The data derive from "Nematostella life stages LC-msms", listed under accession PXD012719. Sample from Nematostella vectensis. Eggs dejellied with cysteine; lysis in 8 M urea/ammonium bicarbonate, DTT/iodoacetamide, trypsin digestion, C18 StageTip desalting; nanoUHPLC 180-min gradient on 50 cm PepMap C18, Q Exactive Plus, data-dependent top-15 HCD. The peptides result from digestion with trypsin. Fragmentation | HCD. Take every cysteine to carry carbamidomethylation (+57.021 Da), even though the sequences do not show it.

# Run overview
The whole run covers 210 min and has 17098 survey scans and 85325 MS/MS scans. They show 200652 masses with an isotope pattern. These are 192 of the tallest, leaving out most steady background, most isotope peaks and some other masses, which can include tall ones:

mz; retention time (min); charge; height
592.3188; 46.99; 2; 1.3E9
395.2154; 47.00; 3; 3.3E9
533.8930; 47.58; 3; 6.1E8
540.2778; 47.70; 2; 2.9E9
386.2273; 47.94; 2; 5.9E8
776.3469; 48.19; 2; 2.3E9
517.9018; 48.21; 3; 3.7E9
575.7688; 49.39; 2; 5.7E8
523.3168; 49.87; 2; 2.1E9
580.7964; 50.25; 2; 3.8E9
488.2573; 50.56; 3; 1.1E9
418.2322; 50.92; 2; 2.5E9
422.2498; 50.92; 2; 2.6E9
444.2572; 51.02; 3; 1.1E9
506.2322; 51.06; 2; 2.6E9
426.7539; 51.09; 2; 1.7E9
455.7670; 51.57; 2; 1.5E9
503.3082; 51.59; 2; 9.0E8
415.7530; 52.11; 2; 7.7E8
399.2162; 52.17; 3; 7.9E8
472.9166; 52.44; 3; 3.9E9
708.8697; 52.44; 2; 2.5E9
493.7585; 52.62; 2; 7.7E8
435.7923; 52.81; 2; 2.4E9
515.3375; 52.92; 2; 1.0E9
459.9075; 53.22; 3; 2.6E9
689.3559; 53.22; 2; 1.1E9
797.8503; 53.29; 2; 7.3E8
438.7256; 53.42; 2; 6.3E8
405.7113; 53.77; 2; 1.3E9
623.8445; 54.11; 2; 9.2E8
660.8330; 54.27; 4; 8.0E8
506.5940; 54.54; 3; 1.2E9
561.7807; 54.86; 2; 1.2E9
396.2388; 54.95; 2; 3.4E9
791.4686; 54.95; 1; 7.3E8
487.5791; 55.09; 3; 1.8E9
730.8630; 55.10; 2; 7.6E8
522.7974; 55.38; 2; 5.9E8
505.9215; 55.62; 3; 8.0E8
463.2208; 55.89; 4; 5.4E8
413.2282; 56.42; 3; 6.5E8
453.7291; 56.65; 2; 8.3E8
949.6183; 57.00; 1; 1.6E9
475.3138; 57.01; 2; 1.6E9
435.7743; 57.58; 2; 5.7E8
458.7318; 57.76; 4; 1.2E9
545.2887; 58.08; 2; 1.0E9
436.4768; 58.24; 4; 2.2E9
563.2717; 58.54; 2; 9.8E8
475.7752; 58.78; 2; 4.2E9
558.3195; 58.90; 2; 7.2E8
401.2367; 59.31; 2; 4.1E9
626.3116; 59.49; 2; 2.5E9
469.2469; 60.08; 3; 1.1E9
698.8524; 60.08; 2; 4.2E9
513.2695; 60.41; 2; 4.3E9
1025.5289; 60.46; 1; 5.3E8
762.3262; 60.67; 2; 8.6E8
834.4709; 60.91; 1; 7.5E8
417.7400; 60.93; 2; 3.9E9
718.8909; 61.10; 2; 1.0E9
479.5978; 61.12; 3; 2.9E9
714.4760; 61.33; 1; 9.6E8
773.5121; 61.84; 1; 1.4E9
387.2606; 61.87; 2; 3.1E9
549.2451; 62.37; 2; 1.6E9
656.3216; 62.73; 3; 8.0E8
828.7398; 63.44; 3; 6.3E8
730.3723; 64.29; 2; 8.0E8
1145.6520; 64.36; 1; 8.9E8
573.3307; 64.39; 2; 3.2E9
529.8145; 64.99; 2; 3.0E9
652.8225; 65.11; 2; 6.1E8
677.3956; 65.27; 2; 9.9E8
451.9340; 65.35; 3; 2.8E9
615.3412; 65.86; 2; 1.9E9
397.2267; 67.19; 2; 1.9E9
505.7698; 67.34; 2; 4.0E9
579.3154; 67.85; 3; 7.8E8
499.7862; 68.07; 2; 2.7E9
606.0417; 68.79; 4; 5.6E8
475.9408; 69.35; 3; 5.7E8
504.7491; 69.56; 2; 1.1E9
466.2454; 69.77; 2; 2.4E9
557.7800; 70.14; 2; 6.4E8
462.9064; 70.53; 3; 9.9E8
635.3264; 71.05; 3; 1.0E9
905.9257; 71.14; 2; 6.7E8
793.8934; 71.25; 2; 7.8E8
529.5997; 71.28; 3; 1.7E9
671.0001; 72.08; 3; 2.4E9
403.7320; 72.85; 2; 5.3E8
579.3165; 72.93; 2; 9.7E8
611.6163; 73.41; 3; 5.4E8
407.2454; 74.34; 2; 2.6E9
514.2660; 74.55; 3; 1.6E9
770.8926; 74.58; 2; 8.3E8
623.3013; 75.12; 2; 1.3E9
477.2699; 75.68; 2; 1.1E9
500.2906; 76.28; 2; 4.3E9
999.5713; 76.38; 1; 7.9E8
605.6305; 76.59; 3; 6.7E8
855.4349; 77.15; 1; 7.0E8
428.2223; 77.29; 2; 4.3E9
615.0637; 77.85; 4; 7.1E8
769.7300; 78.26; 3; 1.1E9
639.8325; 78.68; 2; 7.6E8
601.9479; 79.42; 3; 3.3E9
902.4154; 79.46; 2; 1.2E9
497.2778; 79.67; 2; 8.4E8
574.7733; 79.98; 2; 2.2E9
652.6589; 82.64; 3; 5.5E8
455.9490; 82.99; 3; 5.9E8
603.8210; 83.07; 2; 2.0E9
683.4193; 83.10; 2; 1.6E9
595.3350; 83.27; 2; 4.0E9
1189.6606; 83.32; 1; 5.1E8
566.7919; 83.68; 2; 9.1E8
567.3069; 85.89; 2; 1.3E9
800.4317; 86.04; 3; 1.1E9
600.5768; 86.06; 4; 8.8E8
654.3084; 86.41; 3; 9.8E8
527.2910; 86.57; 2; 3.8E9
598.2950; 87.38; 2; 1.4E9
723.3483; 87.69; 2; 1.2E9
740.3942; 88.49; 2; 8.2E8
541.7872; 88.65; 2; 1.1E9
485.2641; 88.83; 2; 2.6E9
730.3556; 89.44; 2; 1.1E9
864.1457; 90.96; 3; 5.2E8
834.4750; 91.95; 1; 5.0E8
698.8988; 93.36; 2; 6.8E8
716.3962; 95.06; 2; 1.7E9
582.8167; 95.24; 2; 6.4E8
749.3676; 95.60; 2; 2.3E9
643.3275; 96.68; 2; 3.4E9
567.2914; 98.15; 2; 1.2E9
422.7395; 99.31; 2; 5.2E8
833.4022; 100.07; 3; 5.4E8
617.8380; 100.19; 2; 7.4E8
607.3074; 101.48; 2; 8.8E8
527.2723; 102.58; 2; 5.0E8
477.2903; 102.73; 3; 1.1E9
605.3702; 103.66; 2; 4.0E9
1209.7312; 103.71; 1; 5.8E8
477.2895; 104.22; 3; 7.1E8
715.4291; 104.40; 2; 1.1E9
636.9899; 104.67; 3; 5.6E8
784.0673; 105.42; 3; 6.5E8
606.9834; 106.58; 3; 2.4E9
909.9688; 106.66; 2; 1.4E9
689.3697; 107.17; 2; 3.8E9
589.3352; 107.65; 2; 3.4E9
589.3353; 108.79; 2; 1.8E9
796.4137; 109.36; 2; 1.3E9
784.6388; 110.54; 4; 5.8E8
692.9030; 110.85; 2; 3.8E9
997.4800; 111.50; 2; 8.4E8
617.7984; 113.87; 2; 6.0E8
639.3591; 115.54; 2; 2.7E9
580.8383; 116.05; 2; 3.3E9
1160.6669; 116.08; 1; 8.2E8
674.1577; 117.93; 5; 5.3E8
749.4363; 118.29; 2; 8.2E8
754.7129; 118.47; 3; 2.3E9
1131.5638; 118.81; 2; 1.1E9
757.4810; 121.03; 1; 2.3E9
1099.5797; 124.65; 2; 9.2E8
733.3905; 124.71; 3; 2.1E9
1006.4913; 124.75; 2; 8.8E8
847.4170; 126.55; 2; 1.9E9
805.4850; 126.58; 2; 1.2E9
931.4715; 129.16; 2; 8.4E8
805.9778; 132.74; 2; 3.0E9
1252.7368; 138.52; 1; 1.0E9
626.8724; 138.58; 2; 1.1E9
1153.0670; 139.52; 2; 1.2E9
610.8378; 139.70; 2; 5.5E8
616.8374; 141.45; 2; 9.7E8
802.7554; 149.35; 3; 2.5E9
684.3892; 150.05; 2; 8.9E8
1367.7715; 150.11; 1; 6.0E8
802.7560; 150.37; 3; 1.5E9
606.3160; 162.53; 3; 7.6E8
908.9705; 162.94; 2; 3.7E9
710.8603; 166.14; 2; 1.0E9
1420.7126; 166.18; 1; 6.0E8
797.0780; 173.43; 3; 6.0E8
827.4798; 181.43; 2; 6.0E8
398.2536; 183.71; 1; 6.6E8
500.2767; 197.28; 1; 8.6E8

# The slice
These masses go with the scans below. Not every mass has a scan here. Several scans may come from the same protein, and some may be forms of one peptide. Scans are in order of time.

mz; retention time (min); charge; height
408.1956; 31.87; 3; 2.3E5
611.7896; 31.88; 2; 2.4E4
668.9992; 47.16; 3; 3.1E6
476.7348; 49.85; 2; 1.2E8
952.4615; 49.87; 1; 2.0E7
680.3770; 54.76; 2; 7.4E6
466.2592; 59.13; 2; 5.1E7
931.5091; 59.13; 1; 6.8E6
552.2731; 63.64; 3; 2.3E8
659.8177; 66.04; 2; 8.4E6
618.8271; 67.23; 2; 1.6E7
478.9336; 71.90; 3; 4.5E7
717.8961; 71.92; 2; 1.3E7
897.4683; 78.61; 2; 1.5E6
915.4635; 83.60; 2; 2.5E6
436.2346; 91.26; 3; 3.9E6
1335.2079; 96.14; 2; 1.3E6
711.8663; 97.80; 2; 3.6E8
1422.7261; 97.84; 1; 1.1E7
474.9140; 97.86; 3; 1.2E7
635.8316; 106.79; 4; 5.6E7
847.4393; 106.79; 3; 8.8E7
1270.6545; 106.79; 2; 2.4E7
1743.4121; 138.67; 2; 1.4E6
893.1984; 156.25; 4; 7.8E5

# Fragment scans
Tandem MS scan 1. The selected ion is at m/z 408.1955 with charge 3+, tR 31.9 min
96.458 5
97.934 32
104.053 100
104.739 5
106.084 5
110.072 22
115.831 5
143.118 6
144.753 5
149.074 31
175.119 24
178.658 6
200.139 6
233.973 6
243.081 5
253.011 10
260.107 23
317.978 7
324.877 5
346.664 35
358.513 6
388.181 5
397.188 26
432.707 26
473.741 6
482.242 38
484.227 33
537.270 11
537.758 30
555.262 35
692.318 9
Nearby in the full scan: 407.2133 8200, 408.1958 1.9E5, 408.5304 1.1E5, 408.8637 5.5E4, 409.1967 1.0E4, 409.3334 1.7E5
Fragment assignments: 175.119 y1 +R | 484.227 y4 +HGD | 555.262 y5 +A | 692.318 y6 +H | 346.664 y6(2+) | 397.188 y7(2+) +T | 432.707 y8(2+) +A | 482.242 y9(2+) +V | 260.107 b2 +MQ | 388.181 y7-H2O(2+) | 537.270 y10-H2O(2+) | 537.758 y10-NH3(2+) | 243.081 b2-NH3 | 104.053 immonium M | 110.072 immonium H
Candidates:
#1 MQVATHAHGDR	0.99
Protein: Amidohydrolase 3 domain-containing protein (NEMVEDRAFT_v1g202708, A7RVE1)

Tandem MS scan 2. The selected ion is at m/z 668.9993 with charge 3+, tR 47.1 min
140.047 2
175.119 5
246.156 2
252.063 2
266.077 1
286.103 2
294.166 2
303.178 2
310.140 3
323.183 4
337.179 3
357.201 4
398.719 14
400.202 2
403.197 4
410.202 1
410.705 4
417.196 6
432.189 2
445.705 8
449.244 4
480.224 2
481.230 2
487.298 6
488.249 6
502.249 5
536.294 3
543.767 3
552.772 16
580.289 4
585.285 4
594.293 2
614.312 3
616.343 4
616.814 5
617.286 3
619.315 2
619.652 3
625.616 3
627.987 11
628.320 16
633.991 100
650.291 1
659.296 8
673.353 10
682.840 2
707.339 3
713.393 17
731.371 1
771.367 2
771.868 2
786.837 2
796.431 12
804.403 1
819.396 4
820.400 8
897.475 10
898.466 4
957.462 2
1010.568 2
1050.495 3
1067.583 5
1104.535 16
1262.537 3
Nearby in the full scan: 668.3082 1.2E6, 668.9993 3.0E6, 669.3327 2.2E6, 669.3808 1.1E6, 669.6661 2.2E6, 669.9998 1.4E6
Fragment assignments: none
Candidates: unknown

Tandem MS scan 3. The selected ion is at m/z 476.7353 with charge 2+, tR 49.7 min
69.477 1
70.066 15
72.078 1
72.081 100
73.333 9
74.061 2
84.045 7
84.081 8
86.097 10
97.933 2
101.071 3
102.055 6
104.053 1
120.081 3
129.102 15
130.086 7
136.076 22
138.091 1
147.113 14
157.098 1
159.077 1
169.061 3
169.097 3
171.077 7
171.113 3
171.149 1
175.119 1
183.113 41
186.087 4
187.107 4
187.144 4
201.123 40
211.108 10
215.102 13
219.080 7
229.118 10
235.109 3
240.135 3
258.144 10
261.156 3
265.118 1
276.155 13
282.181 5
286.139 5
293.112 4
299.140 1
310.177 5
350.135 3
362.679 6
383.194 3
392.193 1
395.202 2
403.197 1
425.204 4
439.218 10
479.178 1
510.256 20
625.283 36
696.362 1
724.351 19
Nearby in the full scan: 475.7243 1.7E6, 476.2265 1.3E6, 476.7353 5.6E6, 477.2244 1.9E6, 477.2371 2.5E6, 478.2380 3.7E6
Fragment assignments: 147.113 y1 +K | 276.155 y2 +E | 439.218 y3 +Y | 510.256 y4 +A | 625.283 y5 +D | 724.351 y6 +V | 362.679 y6(2+) | 229.118 b2 +EV | 129.102 y1-H2O | 130.086 y1-NH3 | 258.144 y2-H2O | 211.108 b2-H2O | 310.177 b3-H2O | 425.204 b4-H2O | 102.055 a1 | 201.123 a2 | 187.107 int. VD-CO | 215.102 int. VD | 235.109 int. AY | 265.118 int. YE-CO | 286.139 int. VDA | 293.112 int. YE | 350.135 int. DAY | 479.178 int. DAYE | 72.081 immonium V | 84.045 immonium E-H2O | 84.081 immonium K-NH3 | 136.076 immonium Y
Candidates:
#1 EVVDAYEK	0.99
Protein: Amidohydrolase 3 domain-containing protein (NEMVEDRAFT_v1g202708, A7RVE1)

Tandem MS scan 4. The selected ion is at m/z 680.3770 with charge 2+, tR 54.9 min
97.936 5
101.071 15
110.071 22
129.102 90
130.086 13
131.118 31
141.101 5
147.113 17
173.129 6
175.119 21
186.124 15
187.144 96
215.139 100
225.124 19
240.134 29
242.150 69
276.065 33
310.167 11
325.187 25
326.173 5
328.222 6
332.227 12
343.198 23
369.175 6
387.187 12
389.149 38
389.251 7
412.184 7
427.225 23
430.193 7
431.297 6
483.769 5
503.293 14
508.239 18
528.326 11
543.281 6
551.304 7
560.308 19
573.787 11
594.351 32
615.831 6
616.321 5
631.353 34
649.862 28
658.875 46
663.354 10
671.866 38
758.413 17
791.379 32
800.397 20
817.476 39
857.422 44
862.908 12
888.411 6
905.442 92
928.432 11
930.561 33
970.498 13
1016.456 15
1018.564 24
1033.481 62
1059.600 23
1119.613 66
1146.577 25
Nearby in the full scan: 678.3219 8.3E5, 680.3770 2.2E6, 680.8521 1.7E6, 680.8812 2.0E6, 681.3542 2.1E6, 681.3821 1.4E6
Fragment assignments: 147.113 y1 +K | 332.227 y3 +GK | 431.297 y4 +V | 817.476 y8 | 930.561 y9 +L | 1059.600 y10 +E | 594.351 y11(2+) +K | 430.193 b3 +[Carbamyl]-EKE | 543.281 b4 +L | 129.102 y1-H2O | 130.086 y1-NH3 | 412.184 b3-H2O | 671.866 precursor-NH3(2+)
Candidates:
#1 [Carbamyl]-EKELGSLEVGKK	0.30
#2 other	0.70
Protein: Amidohydrolase 3 domain-containing protein (NEMVEDRAFT_v1g202708, A7RVE1), if the peptide is right

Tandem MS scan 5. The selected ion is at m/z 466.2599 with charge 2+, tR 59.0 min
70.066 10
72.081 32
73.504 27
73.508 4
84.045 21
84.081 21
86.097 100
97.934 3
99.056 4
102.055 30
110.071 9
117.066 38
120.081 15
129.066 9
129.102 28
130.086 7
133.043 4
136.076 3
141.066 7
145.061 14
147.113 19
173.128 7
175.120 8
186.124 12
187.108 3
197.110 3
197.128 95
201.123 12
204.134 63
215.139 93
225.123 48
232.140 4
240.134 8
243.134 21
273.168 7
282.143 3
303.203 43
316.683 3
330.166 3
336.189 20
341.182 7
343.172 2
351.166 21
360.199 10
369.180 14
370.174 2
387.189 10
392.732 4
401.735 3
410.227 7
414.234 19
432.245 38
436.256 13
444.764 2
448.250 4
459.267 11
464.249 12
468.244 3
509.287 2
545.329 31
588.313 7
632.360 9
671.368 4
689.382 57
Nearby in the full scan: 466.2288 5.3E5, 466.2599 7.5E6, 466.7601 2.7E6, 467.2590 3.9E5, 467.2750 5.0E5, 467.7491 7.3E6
Fragment assignments: 147.113 y1 +K | 204.134 y2 +G | 303.203 y3 +V | 432.245 y4 +E | 545.329 y5 +L | 273.168 y5(2+) | 632.360 y6 +S | 316.683 y6(2+) | 689.382 y7 +G | 401.735 y8(2+) +L | 243.134 b2 +EL | 387.189 b4 +GS | 129.102 y1-H2O | 130.086 y1-NH3 | 186.124 y2-H2O | 187.108 y2-NH3 | 414.234 y4-H2O | 671.368 y7-H2O | 336.189 y7-H2O(2+) | 392.732 y8-H2O(2+) | 225.123 b2-H2O | 282.143 b3-H2O | 369.180 b4-H2O | 102.055 a1 | 215.139 a2 | 117.066 int. GS-CO | 145.061 int. GS | 173.128 int. SL-CO | 201.123 int. SL | 330.166 int. SLE | 72.081 immonium V | 84.045 immonium E-H2O | 84.081 immonium K-NH3 | 86.097 immonium L/I
Candidates:
#1 ELGSLEVGK	0.99
Protein: Amidohydrolase 3 domain-containing protein (NEMVEDRAFT_v1g202708, A7RVE1)

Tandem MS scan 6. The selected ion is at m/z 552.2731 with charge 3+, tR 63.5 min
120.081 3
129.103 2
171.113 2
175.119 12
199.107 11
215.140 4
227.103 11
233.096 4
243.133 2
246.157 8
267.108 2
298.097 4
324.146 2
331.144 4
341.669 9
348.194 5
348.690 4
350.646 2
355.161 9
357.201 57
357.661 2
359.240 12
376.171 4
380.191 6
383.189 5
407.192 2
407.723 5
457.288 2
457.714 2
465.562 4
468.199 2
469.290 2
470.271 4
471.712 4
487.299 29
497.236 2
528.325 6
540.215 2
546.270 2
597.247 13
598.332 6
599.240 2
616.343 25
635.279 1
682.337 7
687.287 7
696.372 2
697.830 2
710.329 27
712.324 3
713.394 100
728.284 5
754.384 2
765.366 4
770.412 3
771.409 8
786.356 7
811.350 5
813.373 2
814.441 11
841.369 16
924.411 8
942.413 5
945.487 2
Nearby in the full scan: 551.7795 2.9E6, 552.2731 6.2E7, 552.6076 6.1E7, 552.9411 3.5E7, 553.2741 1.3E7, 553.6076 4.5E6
Fragment assignments: 175.119 y1 +R | 246.157 y2 +A | 359.240 y3 +I | 487.299 y4 +Q | 616.343 y5 +E | 713.394 y6 +P | 357.201 y6(2+) | 814.441 y7 +T | 407.723 y7(2+) | 945.487 y8 +M | 243.133 b2 +IE | 380.191 b3 +H | 597.247 b5 +CG | 710.329 b6 +L | 841.369 b7 +M | 942.413 b8 +T | 471.712 b8(2+) | 469.290 y4-H2O | 470.271 y4-NH3 | 598.332 y5-H2O | 696.372 y6-NH3 | 348.194 y6-H2O(2+) | 348.690 y6-NH3(2+) | 697.830 y12-H2O(2+) | 924.411 b8-H2O | 215.140 a2 | 682.337 a6 | 813.373 a7 | 546.270 precursor-H2O(3+) | 171.113 int. GL | 199.107 int. TP | 227.103 int. PE | 233.096 int. MT | 267.108 int. EH | 298.097 int. HC | 331.144 int. CGL | 355.161 int. PEQ | 468.199 int. HCGL
Candidates:
#1 IEHCGLMTPEQIAR	0.99
Protein: Amidohydrolase 3 domain-containing protein (NEMVEDRAFT_v1g202708, A7RVE1)
Probably co-isolated: HWSFEVVNEAGRPK, 3+, precursor 552.61. Ions: 324.146 b2 | 457.288 y4 | 528.325 y5 | 687.287 b5 | 771.409 y7 | 786.356 b6

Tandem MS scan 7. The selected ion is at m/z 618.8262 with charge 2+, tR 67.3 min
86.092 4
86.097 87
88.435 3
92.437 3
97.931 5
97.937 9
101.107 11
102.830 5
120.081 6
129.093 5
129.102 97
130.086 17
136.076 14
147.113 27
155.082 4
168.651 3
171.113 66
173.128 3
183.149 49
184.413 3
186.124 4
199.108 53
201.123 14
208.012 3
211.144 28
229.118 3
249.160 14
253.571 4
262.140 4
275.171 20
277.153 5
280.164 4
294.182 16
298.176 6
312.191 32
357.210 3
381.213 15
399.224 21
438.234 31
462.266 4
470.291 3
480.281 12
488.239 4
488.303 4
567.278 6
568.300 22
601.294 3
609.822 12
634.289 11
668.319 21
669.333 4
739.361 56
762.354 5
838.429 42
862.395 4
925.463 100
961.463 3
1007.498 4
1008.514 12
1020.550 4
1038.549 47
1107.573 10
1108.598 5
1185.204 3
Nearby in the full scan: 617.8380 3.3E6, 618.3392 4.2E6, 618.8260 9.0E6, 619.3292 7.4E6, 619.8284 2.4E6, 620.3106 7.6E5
Fragment assignments: 147.113 y1 +K | 275.171 y3 +GA | 438.234 y4 +Y | 567.278 y5 +E | 668.319 y6 +T | 739.361 y7 +A | 838.429 y8 +V | 925.463 y9 +S | 1038.549 y10 +L | 568.300 y11(2+) +P | 199.108 b2 +TP | 312.191 b3 +L | 399.224 b4 +S | 129.102 y1-H2O | 130.086 y1-NH3 | 201.123 y2-NH3 | 1020.550 y10-H2O | 294.182 b3-H2O | 381.213 b4-H2O | 480.281 b5-H2O | 171.113 a2 | 609.822 precursor-H2O(2+) | 183.149 int. PL-CO | 211.144 int. PL | 280.164 int. PLS-H2O | 298.176 int. PLS | 86.097 immonium L/I | 101.107 immonium K | 136.076 immonium Y
Candidates:
#1 TPLSVATEYGAK	0.99
Protein: Amidohydrolase 3 domain-containing protein (NEMVEDRAFT_v1g202708, A7RVE1)

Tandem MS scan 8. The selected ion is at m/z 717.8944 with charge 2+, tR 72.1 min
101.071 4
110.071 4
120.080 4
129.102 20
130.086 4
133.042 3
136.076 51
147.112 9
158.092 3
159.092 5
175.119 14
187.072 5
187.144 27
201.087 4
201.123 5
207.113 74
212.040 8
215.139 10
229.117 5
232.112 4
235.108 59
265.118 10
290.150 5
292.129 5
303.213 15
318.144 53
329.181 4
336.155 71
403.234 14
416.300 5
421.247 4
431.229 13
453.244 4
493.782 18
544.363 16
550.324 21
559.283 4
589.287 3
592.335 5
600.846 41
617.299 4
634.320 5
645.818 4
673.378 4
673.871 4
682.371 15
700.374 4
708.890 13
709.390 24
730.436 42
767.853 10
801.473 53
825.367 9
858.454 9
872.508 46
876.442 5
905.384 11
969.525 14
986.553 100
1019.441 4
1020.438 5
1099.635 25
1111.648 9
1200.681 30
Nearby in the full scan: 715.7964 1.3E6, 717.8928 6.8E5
Fragment assignments: 147.112 y1 +K | 303.213 y2 +R | 416.300 y3 +L | 544.363 y4 +Q | 730.436 y5 +W | 801.473 y6 +A | 872.508 y7 +A | 986.553 y8 +N | 493.782 y8(2+) | 1099.635 y9 +I | 550.324 y9(2+) | 1200.681 y10 +T | 600.846 y10(2+) | 682.371 y11(2+) +Y | 235.108 b2 +AY | 336.155 b3 +T | 634.320 b6 +INA | 129.102 y1-H2O | 130.086 y1-NH3 | 969.525 y8-NH3 | 592.335 y10-NH3(2+) | 673.378 y11-H2O(2+) | 673.871 y11-NH3(2+) | 318.144 b3-H2O | 431.229 b4-H2O | 617.299 b6-NH3 | 207.113 a2 | 708.890 precursor-H2O(2+) | 709.390 precursor-NH3(2+) | 187.144 int. TI-CO | 215.139 int. TI | 265.118 int. YT | 329.181 int. TIN | 101.071 immonium Q | 136.076 immonium Y | 159.092 immonium W
Candidates:
#1 AYTINAAWQLRK	0.99
Protein: Amidohydrolase 3 domain-containing protein (NEMVEDRAFT_v1g202708, A7RVE1)

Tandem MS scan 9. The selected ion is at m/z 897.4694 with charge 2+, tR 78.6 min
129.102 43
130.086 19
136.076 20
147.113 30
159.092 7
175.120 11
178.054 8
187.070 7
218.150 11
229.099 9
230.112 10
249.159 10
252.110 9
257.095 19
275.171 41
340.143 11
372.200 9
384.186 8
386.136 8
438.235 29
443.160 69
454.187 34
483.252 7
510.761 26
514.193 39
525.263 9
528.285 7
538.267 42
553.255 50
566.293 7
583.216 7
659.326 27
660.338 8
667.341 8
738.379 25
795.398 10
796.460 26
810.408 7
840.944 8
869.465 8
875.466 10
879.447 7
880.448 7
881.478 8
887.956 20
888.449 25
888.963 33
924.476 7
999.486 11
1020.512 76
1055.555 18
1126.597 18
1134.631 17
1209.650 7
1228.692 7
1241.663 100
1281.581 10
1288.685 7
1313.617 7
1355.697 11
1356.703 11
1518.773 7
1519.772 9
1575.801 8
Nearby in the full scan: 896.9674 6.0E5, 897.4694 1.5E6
Relative to scan 7, the neutral mass is about 557.29 Da heavier. Shared peaks include scan 7's y1, y3 and y4. Shifted by that mass: scan 7's b3 to 869.465 (b7 here).
Fragment assignments: 147.113 y1 +K | 218.150 y2 +A | 275.171 y3 +G | 438.235 y4 +Y | 372.200 b3 +TNR | 659.326 b5 +WT | 869.465 b7 +PL | 1055.555 b9 +SV | 528.285 b9(2+) | 1126.597 b10 +A | 1356.703 b12 +TE | 129.102 y1-H2O | 130.086 y1-NH3 | 1209.650 b11-H2O | 888.449 precursor-H2O(2+) | 136.076 immonium Y | 159.092 immonium W
Candidates:
#1 TNRWTPLSVATEYGAK	0.90
Protein: Amidohydrolase 3 domain-containing protein (NEMVEDRAFT_v1g202708, A7RVE1)

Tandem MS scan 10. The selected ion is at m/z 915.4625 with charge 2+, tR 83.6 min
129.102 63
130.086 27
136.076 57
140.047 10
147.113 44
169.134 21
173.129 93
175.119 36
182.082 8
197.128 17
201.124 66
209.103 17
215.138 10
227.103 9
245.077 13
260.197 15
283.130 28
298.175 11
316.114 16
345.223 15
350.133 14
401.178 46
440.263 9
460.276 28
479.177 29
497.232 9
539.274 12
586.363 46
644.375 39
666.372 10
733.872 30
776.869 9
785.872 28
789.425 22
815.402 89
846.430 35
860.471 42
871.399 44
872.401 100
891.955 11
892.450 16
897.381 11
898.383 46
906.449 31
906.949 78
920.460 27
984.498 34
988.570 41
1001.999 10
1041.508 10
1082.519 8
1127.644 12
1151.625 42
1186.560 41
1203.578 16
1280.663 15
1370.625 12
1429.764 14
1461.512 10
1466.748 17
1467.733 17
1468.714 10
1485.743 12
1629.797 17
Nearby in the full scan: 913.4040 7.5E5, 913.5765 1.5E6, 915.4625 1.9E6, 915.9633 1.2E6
Fragment assignments: 147.113 y1 +K | 260.197 y2 +L | 460.276 y4 +EA | 789.425 y7 +TLD | 860.471 y8 +A | 988.570 y9 +K | 1151.625 y10 +Y | 1280.663 y11 +E | 1466.748 y13 +GE | 733.872 y13(2+) | 1629.797 y14 +Y | 815.402 y14(2+) | 201.124 b2 +TV | 1041.508 b9 | 1370.625 b12 +TLD | 785.872 b14(2+) +EA | 129.102 y1-H2O | 130.086 y1-NH3 | 776.869 b14-H2O(2+) | 173.129 a2 | 906.449 precursor-H2O(2+) | 906.949 precursor-NH3(2+) | 197.128 int. TL-H2O | 215.138 int. TL | 245.077 int. DE | 316.114 int. GEE | 350.133 int. YGE | 479.177 int. YGEE | 136.076 immonium Y
Candidates:
#1 TVYGEEYKATLDEALK	0.99
Protein: Amidohydrolase 3 domain-containing protein (NEMVEDRAFT_v1g202708, A7RVE1)

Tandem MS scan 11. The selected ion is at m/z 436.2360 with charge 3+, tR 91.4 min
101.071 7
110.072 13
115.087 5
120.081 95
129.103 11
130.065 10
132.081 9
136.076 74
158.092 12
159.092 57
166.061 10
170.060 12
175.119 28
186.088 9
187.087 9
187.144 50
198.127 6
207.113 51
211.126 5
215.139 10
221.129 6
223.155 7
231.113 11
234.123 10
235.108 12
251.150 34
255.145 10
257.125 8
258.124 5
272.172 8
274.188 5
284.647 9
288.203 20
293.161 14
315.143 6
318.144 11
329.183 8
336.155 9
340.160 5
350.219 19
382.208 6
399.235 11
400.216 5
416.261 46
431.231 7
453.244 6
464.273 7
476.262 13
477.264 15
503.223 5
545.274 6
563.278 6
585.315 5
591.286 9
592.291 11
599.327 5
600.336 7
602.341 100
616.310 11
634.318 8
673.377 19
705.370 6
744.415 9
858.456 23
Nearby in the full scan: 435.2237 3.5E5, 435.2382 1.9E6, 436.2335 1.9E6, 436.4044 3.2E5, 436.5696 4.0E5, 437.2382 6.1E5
Relative to scan 8, this peptide measures about 128.09 Da lighter. Shared peaks include scan 8's b2, b3 and b6. Shifted by that mass: scan 8's y2 to 175.119 (y1 here), y5 to 602.341 (y4 here), y6 to 673.377 (y5 here), y7 to 744.415 (y6 here), y8 to 858.456 (y7 here).
Fragment assignments: 175.119 y1 +R | 288.203 y2 +L | 416.261 y3 +Q | 602.341 y4 +W | 673.377 y5 +A | 744.415 y6 +A | 858.456 y7 +N | 235.108 b2 +AY | 336.155 b3 +T | 563.278 b5 +IN | 634.318 b6 +A | 158.092 y1-NH3 | 399.235 y3-NH3 | 585.315 y4-NH3 | 293.161 y4-NH3(2+) | 318.144 b3-H2O | 431.231 b4-H2O | 545.274 b5-H2O | 616.310 b6-H2O | 207.113 a2 | 186.088 int. NA | 187.144 int. TI-CO | 215.139 int. TI | 257.125 int. NAA | 258.124 int. AW | 315.143 int. WQ | 329.183 int. TIN | 400.216 int. TINA | 101.071 immonium Q | 136.076 immonium Y | 159.092 immonium W
Candidates:
#1 AYTINAAWQLR	0.99
Protein: Amidohydrolase 3 domain-containing protein (NEMVEDRAFT_v1g202708, A7RVE1)

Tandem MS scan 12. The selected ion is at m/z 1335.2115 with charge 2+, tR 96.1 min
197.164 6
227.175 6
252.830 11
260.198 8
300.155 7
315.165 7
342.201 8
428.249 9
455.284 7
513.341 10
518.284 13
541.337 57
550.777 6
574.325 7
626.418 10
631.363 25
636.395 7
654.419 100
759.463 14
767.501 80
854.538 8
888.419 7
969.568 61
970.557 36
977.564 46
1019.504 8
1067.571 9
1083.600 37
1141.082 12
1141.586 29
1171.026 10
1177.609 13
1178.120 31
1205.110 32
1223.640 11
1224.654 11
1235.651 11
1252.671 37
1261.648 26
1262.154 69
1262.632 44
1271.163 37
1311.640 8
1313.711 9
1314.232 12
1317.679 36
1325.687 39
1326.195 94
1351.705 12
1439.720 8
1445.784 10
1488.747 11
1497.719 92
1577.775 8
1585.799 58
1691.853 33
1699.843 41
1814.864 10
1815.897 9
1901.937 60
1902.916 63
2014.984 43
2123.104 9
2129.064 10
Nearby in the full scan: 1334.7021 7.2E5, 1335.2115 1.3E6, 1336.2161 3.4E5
Fragment assignments: 260.198 y2 +IK | 518.284 y4 +EE | 631.363 y5 +L | 759.463 y6 +K | 977.564 y8 +AF | 1223.640 y10 +MD | 1351.705 y11 +Q | 1488.747 y12 +H | 1585.799 y13 +P | 1699.843 y14 +N | 1814.864 y15 +D | 1901.937 y16 +S | 2014.984 y17 +I | 1177.609 y20(2+) +LLI | 315.165 b3 +KAD | 428.249 b4 +L | 541.337 b5 +L | 654.419 b6 +I | 767.501 b7 +I | 854.538 b8 +S | 969.568 b9 +D | 1083.600 b10 +N | 1445.784 b13 +PHQ | 1691.853 b15 +MD | 1205.110 b21(2+) | 1261.648 b22(2+) +I | 1262.154 y22-NH3(2+) | 636.395 b6-H2O | 1067.571 b19-NH3(2+) | 1252.671 b22-H2O(2+) | 513.341 a5 | 1325.687 precursor-H2O(2+) | 1326.195 precursor-NH3(2+) | 227.175 int. LL | 300.155 int. ADL | 342.201 int. DLL | 455.284 int. DLLI | 1178.120 y20(2+) M+1
Candidates:
#1 KADLLIISDNPHQMDAFKLEEIK selected as M+1	0.99
Protein: Amidohydrolase 3 domain-containing protein (NEMVEDRAFT_v1g202708, A7RVE1)

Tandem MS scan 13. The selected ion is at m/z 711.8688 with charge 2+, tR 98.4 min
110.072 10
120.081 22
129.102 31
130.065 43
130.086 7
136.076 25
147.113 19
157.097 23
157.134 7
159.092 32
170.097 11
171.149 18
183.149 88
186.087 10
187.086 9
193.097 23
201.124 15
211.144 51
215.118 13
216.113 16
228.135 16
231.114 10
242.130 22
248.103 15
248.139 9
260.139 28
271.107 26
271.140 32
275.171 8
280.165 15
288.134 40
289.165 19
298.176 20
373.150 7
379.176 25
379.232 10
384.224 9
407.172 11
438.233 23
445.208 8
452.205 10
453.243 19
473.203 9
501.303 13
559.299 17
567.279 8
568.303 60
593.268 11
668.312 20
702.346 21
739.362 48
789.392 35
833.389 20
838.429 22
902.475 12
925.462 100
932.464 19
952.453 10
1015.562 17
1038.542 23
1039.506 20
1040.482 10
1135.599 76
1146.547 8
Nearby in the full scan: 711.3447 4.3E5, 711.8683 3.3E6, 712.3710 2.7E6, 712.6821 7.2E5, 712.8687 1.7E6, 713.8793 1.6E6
Against scan 7, this peptide measures about 186.09 Da heavier. The peaks in common include scan 7's y3, y4, y5, y7, y8, y9, y10 and y11(2+).
Fragment assignments: 147.113 y1 +K | 275.171 y3 +GA | 438.233 y4 +Y | 567.279 y5 +E | 739.362 y7 +AT | 838.429 y8 +V | 925.462 y9 +S | 1038.542 y10 +L | 1135.599 y11 +P | 568.303 y11(2+) | 288.134 b2 +WT | 129.102 y1-H2O | 130.086 y1-NH3 | 201.124 y2-NH3 | 559.299 y11-H2O(2+) | 260.139 a2 | 280.165 int. PLS-H2O | 298.176 int. PLS | 136.076 immonium Y | 159.092 immonium W
Candidates:
#1 WTPLSVATEYGAK	0.99
Protein: Amidohydrolase 3 domain-containing protein (NEMVEDRAFT_v1g202708, A7RVE1)

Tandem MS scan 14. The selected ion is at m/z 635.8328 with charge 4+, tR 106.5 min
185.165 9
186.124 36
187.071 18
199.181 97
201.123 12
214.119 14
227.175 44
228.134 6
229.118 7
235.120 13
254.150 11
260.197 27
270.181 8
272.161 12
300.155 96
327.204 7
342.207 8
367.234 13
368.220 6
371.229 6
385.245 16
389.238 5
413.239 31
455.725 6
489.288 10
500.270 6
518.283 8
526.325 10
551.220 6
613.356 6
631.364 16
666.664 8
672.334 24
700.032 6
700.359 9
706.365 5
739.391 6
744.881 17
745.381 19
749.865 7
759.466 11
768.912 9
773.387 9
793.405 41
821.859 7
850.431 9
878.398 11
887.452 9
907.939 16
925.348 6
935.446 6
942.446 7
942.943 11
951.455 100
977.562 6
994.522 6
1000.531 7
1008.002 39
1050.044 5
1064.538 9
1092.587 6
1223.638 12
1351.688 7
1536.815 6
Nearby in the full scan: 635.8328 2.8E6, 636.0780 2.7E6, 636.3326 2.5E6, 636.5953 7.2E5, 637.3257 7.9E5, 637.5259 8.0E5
Fragment assignments: 260.197 y2 +IK | 389.238 y3 +E | 518.283 y4 +E | 631.364 y5 +L | 759.466 y6 +K | 977.562 y8 +AF | 489.288 y8(2+) | 1092.587 y9 +D | 1223.638 y10 +M | 1351.688 y11 +Q | 744.881 y12(2+) +H | 793.405 y13(2+) +P | 850.431 y14(2+) +N | 907.939 y15(2+) +D | 951.455 y16(2+) +S | 1008.002 y17(2+) +I | 672.334 y17(3+) | 1064.538 y18(2+) +I | 187.071 b2 +AD | 300.155 b3 +L | 413.239 b4 +L | 526.325 b5 +I | 371.229 y3-H2O | 500.270 y4-H2O | 613.356 y5-H2O | 942.446 y16-H2O(2+) | 942.943 y16-NH3(2+) | 272.161 a3 | 385.245 a4 | 199.181 int. LL-CO | 201.123 int. IS | 227.175 int. LL | 229.118 int. DL | 235.120 int. PH | 745.381 y12(2+) M+1
Candidates:
#1 ADLLIISDNPHQMDAFKLEEIK	0.99
Protein: Amidohydrolase 3 domain-containing protein (NEMVEDRAFT_v1g202708, A7RVE1)

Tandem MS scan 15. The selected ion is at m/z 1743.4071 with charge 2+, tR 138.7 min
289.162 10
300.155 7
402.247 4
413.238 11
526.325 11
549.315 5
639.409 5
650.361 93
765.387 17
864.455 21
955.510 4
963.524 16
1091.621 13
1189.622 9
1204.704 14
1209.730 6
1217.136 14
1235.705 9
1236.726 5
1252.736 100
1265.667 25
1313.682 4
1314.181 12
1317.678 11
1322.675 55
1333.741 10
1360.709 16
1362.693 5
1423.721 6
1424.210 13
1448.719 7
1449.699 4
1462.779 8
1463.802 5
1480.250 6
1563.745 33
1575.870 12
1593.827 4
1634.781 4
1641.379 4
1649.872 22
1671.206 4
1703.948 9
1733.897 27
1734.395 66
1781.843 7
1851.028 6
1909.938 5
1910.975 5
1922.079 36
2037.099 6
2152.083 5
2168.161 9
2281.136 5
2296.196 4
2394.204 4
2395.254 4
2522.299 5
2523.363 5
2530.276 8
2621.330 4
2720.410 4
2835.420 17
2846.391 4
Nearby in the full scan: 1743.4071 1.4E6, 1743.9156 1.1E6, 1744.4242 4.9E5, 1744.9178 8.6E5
Fragment assignments: 289.162 y3 +GGR | 402.247 y4 +L | 549.315 y5 +F | 650.361 y6 +T | 765.387 y7 +D | 864.455 y8 +V | 963.524 y9 +V | 1091.621 y10 +K | 1204.704 y11 +I | 1333.741 y12 +E | 1462.779 y13 +E | 1575.870 y14 +L | 1703.948 y15 +K | 1851.028 y16 +F | 1922.079 y17 +A | 2037.099 y18 +D | 2168.161 y19 +M | 2296.196 y20 +Q | 1217.136 y21(2+) +H | 2530.276 y22 +P | 1265.667 y22(2+) | 1322.675 y23(2+) +N | 2846.391 y25 +SD | 1423.721 y25(2+) | 1480.250 y26(2+) +I | 1649.872 y29(2+) +LLI | 300.155 b3 +ADL | 413.238 b4 +L | 526.325 b5 +I | 639.409 b6 +I | 955.510 b9 +SDN | 1189.622 b11 +PH | 1317.678 b12 +Q | 1448.719 b13 +M | 1563.745 b14 +D | 1634.781 b15 +A | 1781.843 b16 +F | 1909.938 b17 +K | 2152.083 b19 +LE | 2281.136 b20 +E | 2394.204 b21 +I | 2522.299 b22 +K | 2621.330 b23 +V | 2720.410 b24 +V | 1360.709 b24(2+) | 2835.420 b25 +D | 1313.682 y23-H2O(2+) | 1314.181 y23-NH3(2+) | 1641.379 y29-NH3(2+) | 1733.897 precursor-H2O(2+) | 1734.395 precursor-NH3(2+)
Candidates:
#1 ADLLIISDNPHQMDAFKLEEIKVVDTFLGGR selected as M+1	0.99
Protein: Amidohydrolase 3 domain-containing protein (NEMVEDRAFT_v1g202708, A7RVE1)

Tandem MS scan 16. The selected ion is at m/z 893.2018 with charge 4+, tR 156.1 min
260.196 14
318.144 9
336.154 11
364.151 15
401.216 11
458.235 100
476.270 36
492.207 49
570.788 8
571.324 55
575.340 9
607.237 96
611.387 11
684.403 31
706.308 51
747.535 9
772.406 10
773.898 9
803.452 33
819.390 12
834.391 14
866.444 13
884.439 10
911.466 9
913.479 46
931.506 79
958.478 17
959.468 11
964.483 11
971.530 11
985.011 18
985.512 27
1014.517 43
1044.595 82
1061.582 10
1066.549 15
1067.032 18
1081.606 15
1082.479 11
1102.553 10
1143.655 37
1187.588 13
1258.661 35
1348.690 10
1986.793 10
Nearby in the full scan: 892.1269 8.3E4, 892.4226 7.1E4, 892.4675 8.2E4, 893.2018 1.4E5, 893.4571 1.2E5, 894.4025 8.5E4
Fragment assignments: 401.216 y3 +PER | 458.235 y4 +G | 571.324 y5 +L | 684.403 y6 +I | 913.479 y8 +ND | 1014.517 y9 +T | 1187.588 y20(2+) | 611.387 b6 | 911.466 b16(2+) | 985.011 b17(2+) +F | 1066.549 b18(2+) +Y | 985.512 b17(2+) M+1
Candidates:
#1 AAKLNIAMSFFVDHLYFYATSYTNDILGPER selected as M+2	0.85
#2 other	0.15
Protein: Amidohydrolase 3 domain-containing protein (NEMVEDRAFT_v1g202708, A7RVE1)

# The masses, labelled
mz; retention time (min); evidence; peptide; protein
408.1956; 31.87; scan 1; MQVATHAHGDR; Amidohydrolase 3 domain-containing protein (A7RVE1)
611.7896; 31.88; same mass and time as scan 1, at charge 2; MQVATHAHGDR; Amidohydrolase 3 domain-containing protein (A7RVE1)
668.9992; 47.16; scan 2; unassigned; -
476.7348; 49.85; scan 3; EVVDAYEK; Amidohydrolase 3 domain-containing protein (A7RVE1)
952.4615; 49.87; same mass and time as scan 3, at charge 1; EVVDAYEK; Amidohydrolase 3 domain-containing protein (A7RVE1)
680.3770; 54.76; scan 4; [Carbamyl]-EKELGSLEVGKK (only a guess); Amidohydrolase 3 domain-containing protein (A7RVE1), if the peptide is right
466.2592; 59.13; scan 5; ELGSLEVGK; Amidohydrolase 3 domain-containing protein (A7RVE1)
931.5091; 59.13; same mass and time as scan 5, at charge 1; ELGSLEVGK; Amidohydrolase 3 domain-containing protein (A7RVE1)
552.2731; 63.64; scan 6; IEHCGLMTPEQIAR; Amidohydrolase 3 domain-containing protein (A7RVE1)
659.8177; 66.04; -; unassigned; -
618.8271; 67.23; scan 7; TPLSVATEYGAK; Amidohydrolase 3 domain-containing protein (A7RVE1)
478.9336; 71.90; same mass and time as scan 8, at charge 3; AYTINAAWQLRK; Amidohydrolase 3 domain-containing protein (A7RVE1)
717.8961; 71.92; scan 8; AYTINAAWQLRK; Amidohydrolase 3 domain-containing protein (A7RVE1)
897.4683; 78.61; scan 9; TNRWTPLSVATEYGAK; Amidohydrolase 3 domain-containing protein (A7RVE1)
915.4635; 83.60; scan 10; TVYGEEYKATLDEALK; Amidohydrolase 3 domain-containing protein (A7RVE1)
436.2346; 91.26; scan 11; AYTINAAWQLR; Amidohydrolase 3 domain-containing protein (A7RVE1)
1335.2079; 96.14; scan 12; KADLLIISDNPHQMDAFKLEEIK selected as M+1; Amidohydrolase 3 domain-containing protein (A7RVE1)
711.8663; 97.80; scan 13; WTPLSVATEYGAK; Amidohydrolase 3 domain-containing protein (A7RVE1)
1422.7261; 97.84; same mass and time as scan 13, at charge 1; WTPLSVATEYGAK; Amidohydrolase 3 domain-containing protein (A7RVE1)
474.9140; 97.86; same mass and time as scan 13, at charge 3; WTPLSVATEYGAK; Amidohydrolase 3 domain-containing protein (A7RVE1)
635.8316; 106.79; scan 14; ADLLIISDNPHQMDAFKLEEIK; Amidohydrolase 3 domain-containing protein (A7RVE1)
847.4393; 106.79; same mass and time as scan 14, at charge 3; ADLLIISDNPHQMDAFKLEEIK; Amidohydrolase 3 domain-containing protein (A7RVE1)
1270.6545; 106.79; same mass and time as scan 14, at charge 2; ADLLIISDNPHQMDAFKLEEIK; Amidohydrolase 3 domain-containing protein (A7RVE1)
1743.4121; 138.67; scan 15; ADLLIISDNPHQMDAFKLEEIKVVDTFLGGR selected as M+1; Amidohydrolase 3 domain-containing protein (A7RVE1)
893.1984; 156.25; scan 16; AAKLNIAMSFFVDHLYFYATSYTNDILGPER selected as M+2; Amidohydrolase 3 domain-containing protein (A7RVE1)

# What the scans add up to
- Scans 1, 3, 5, 6, 7, 8, 9, 10, 11, 12, 13, 14, 15 and 16: 14 peptides of Amidohydrolase 3 domain-containing protein (NEMVEDRAFT_v1g202708, A7RVE1). These scans cover residues 351-361, 365-372, 387-447, 481-508 and 511-551 of its 572 residues. Scan 4 may belong here too.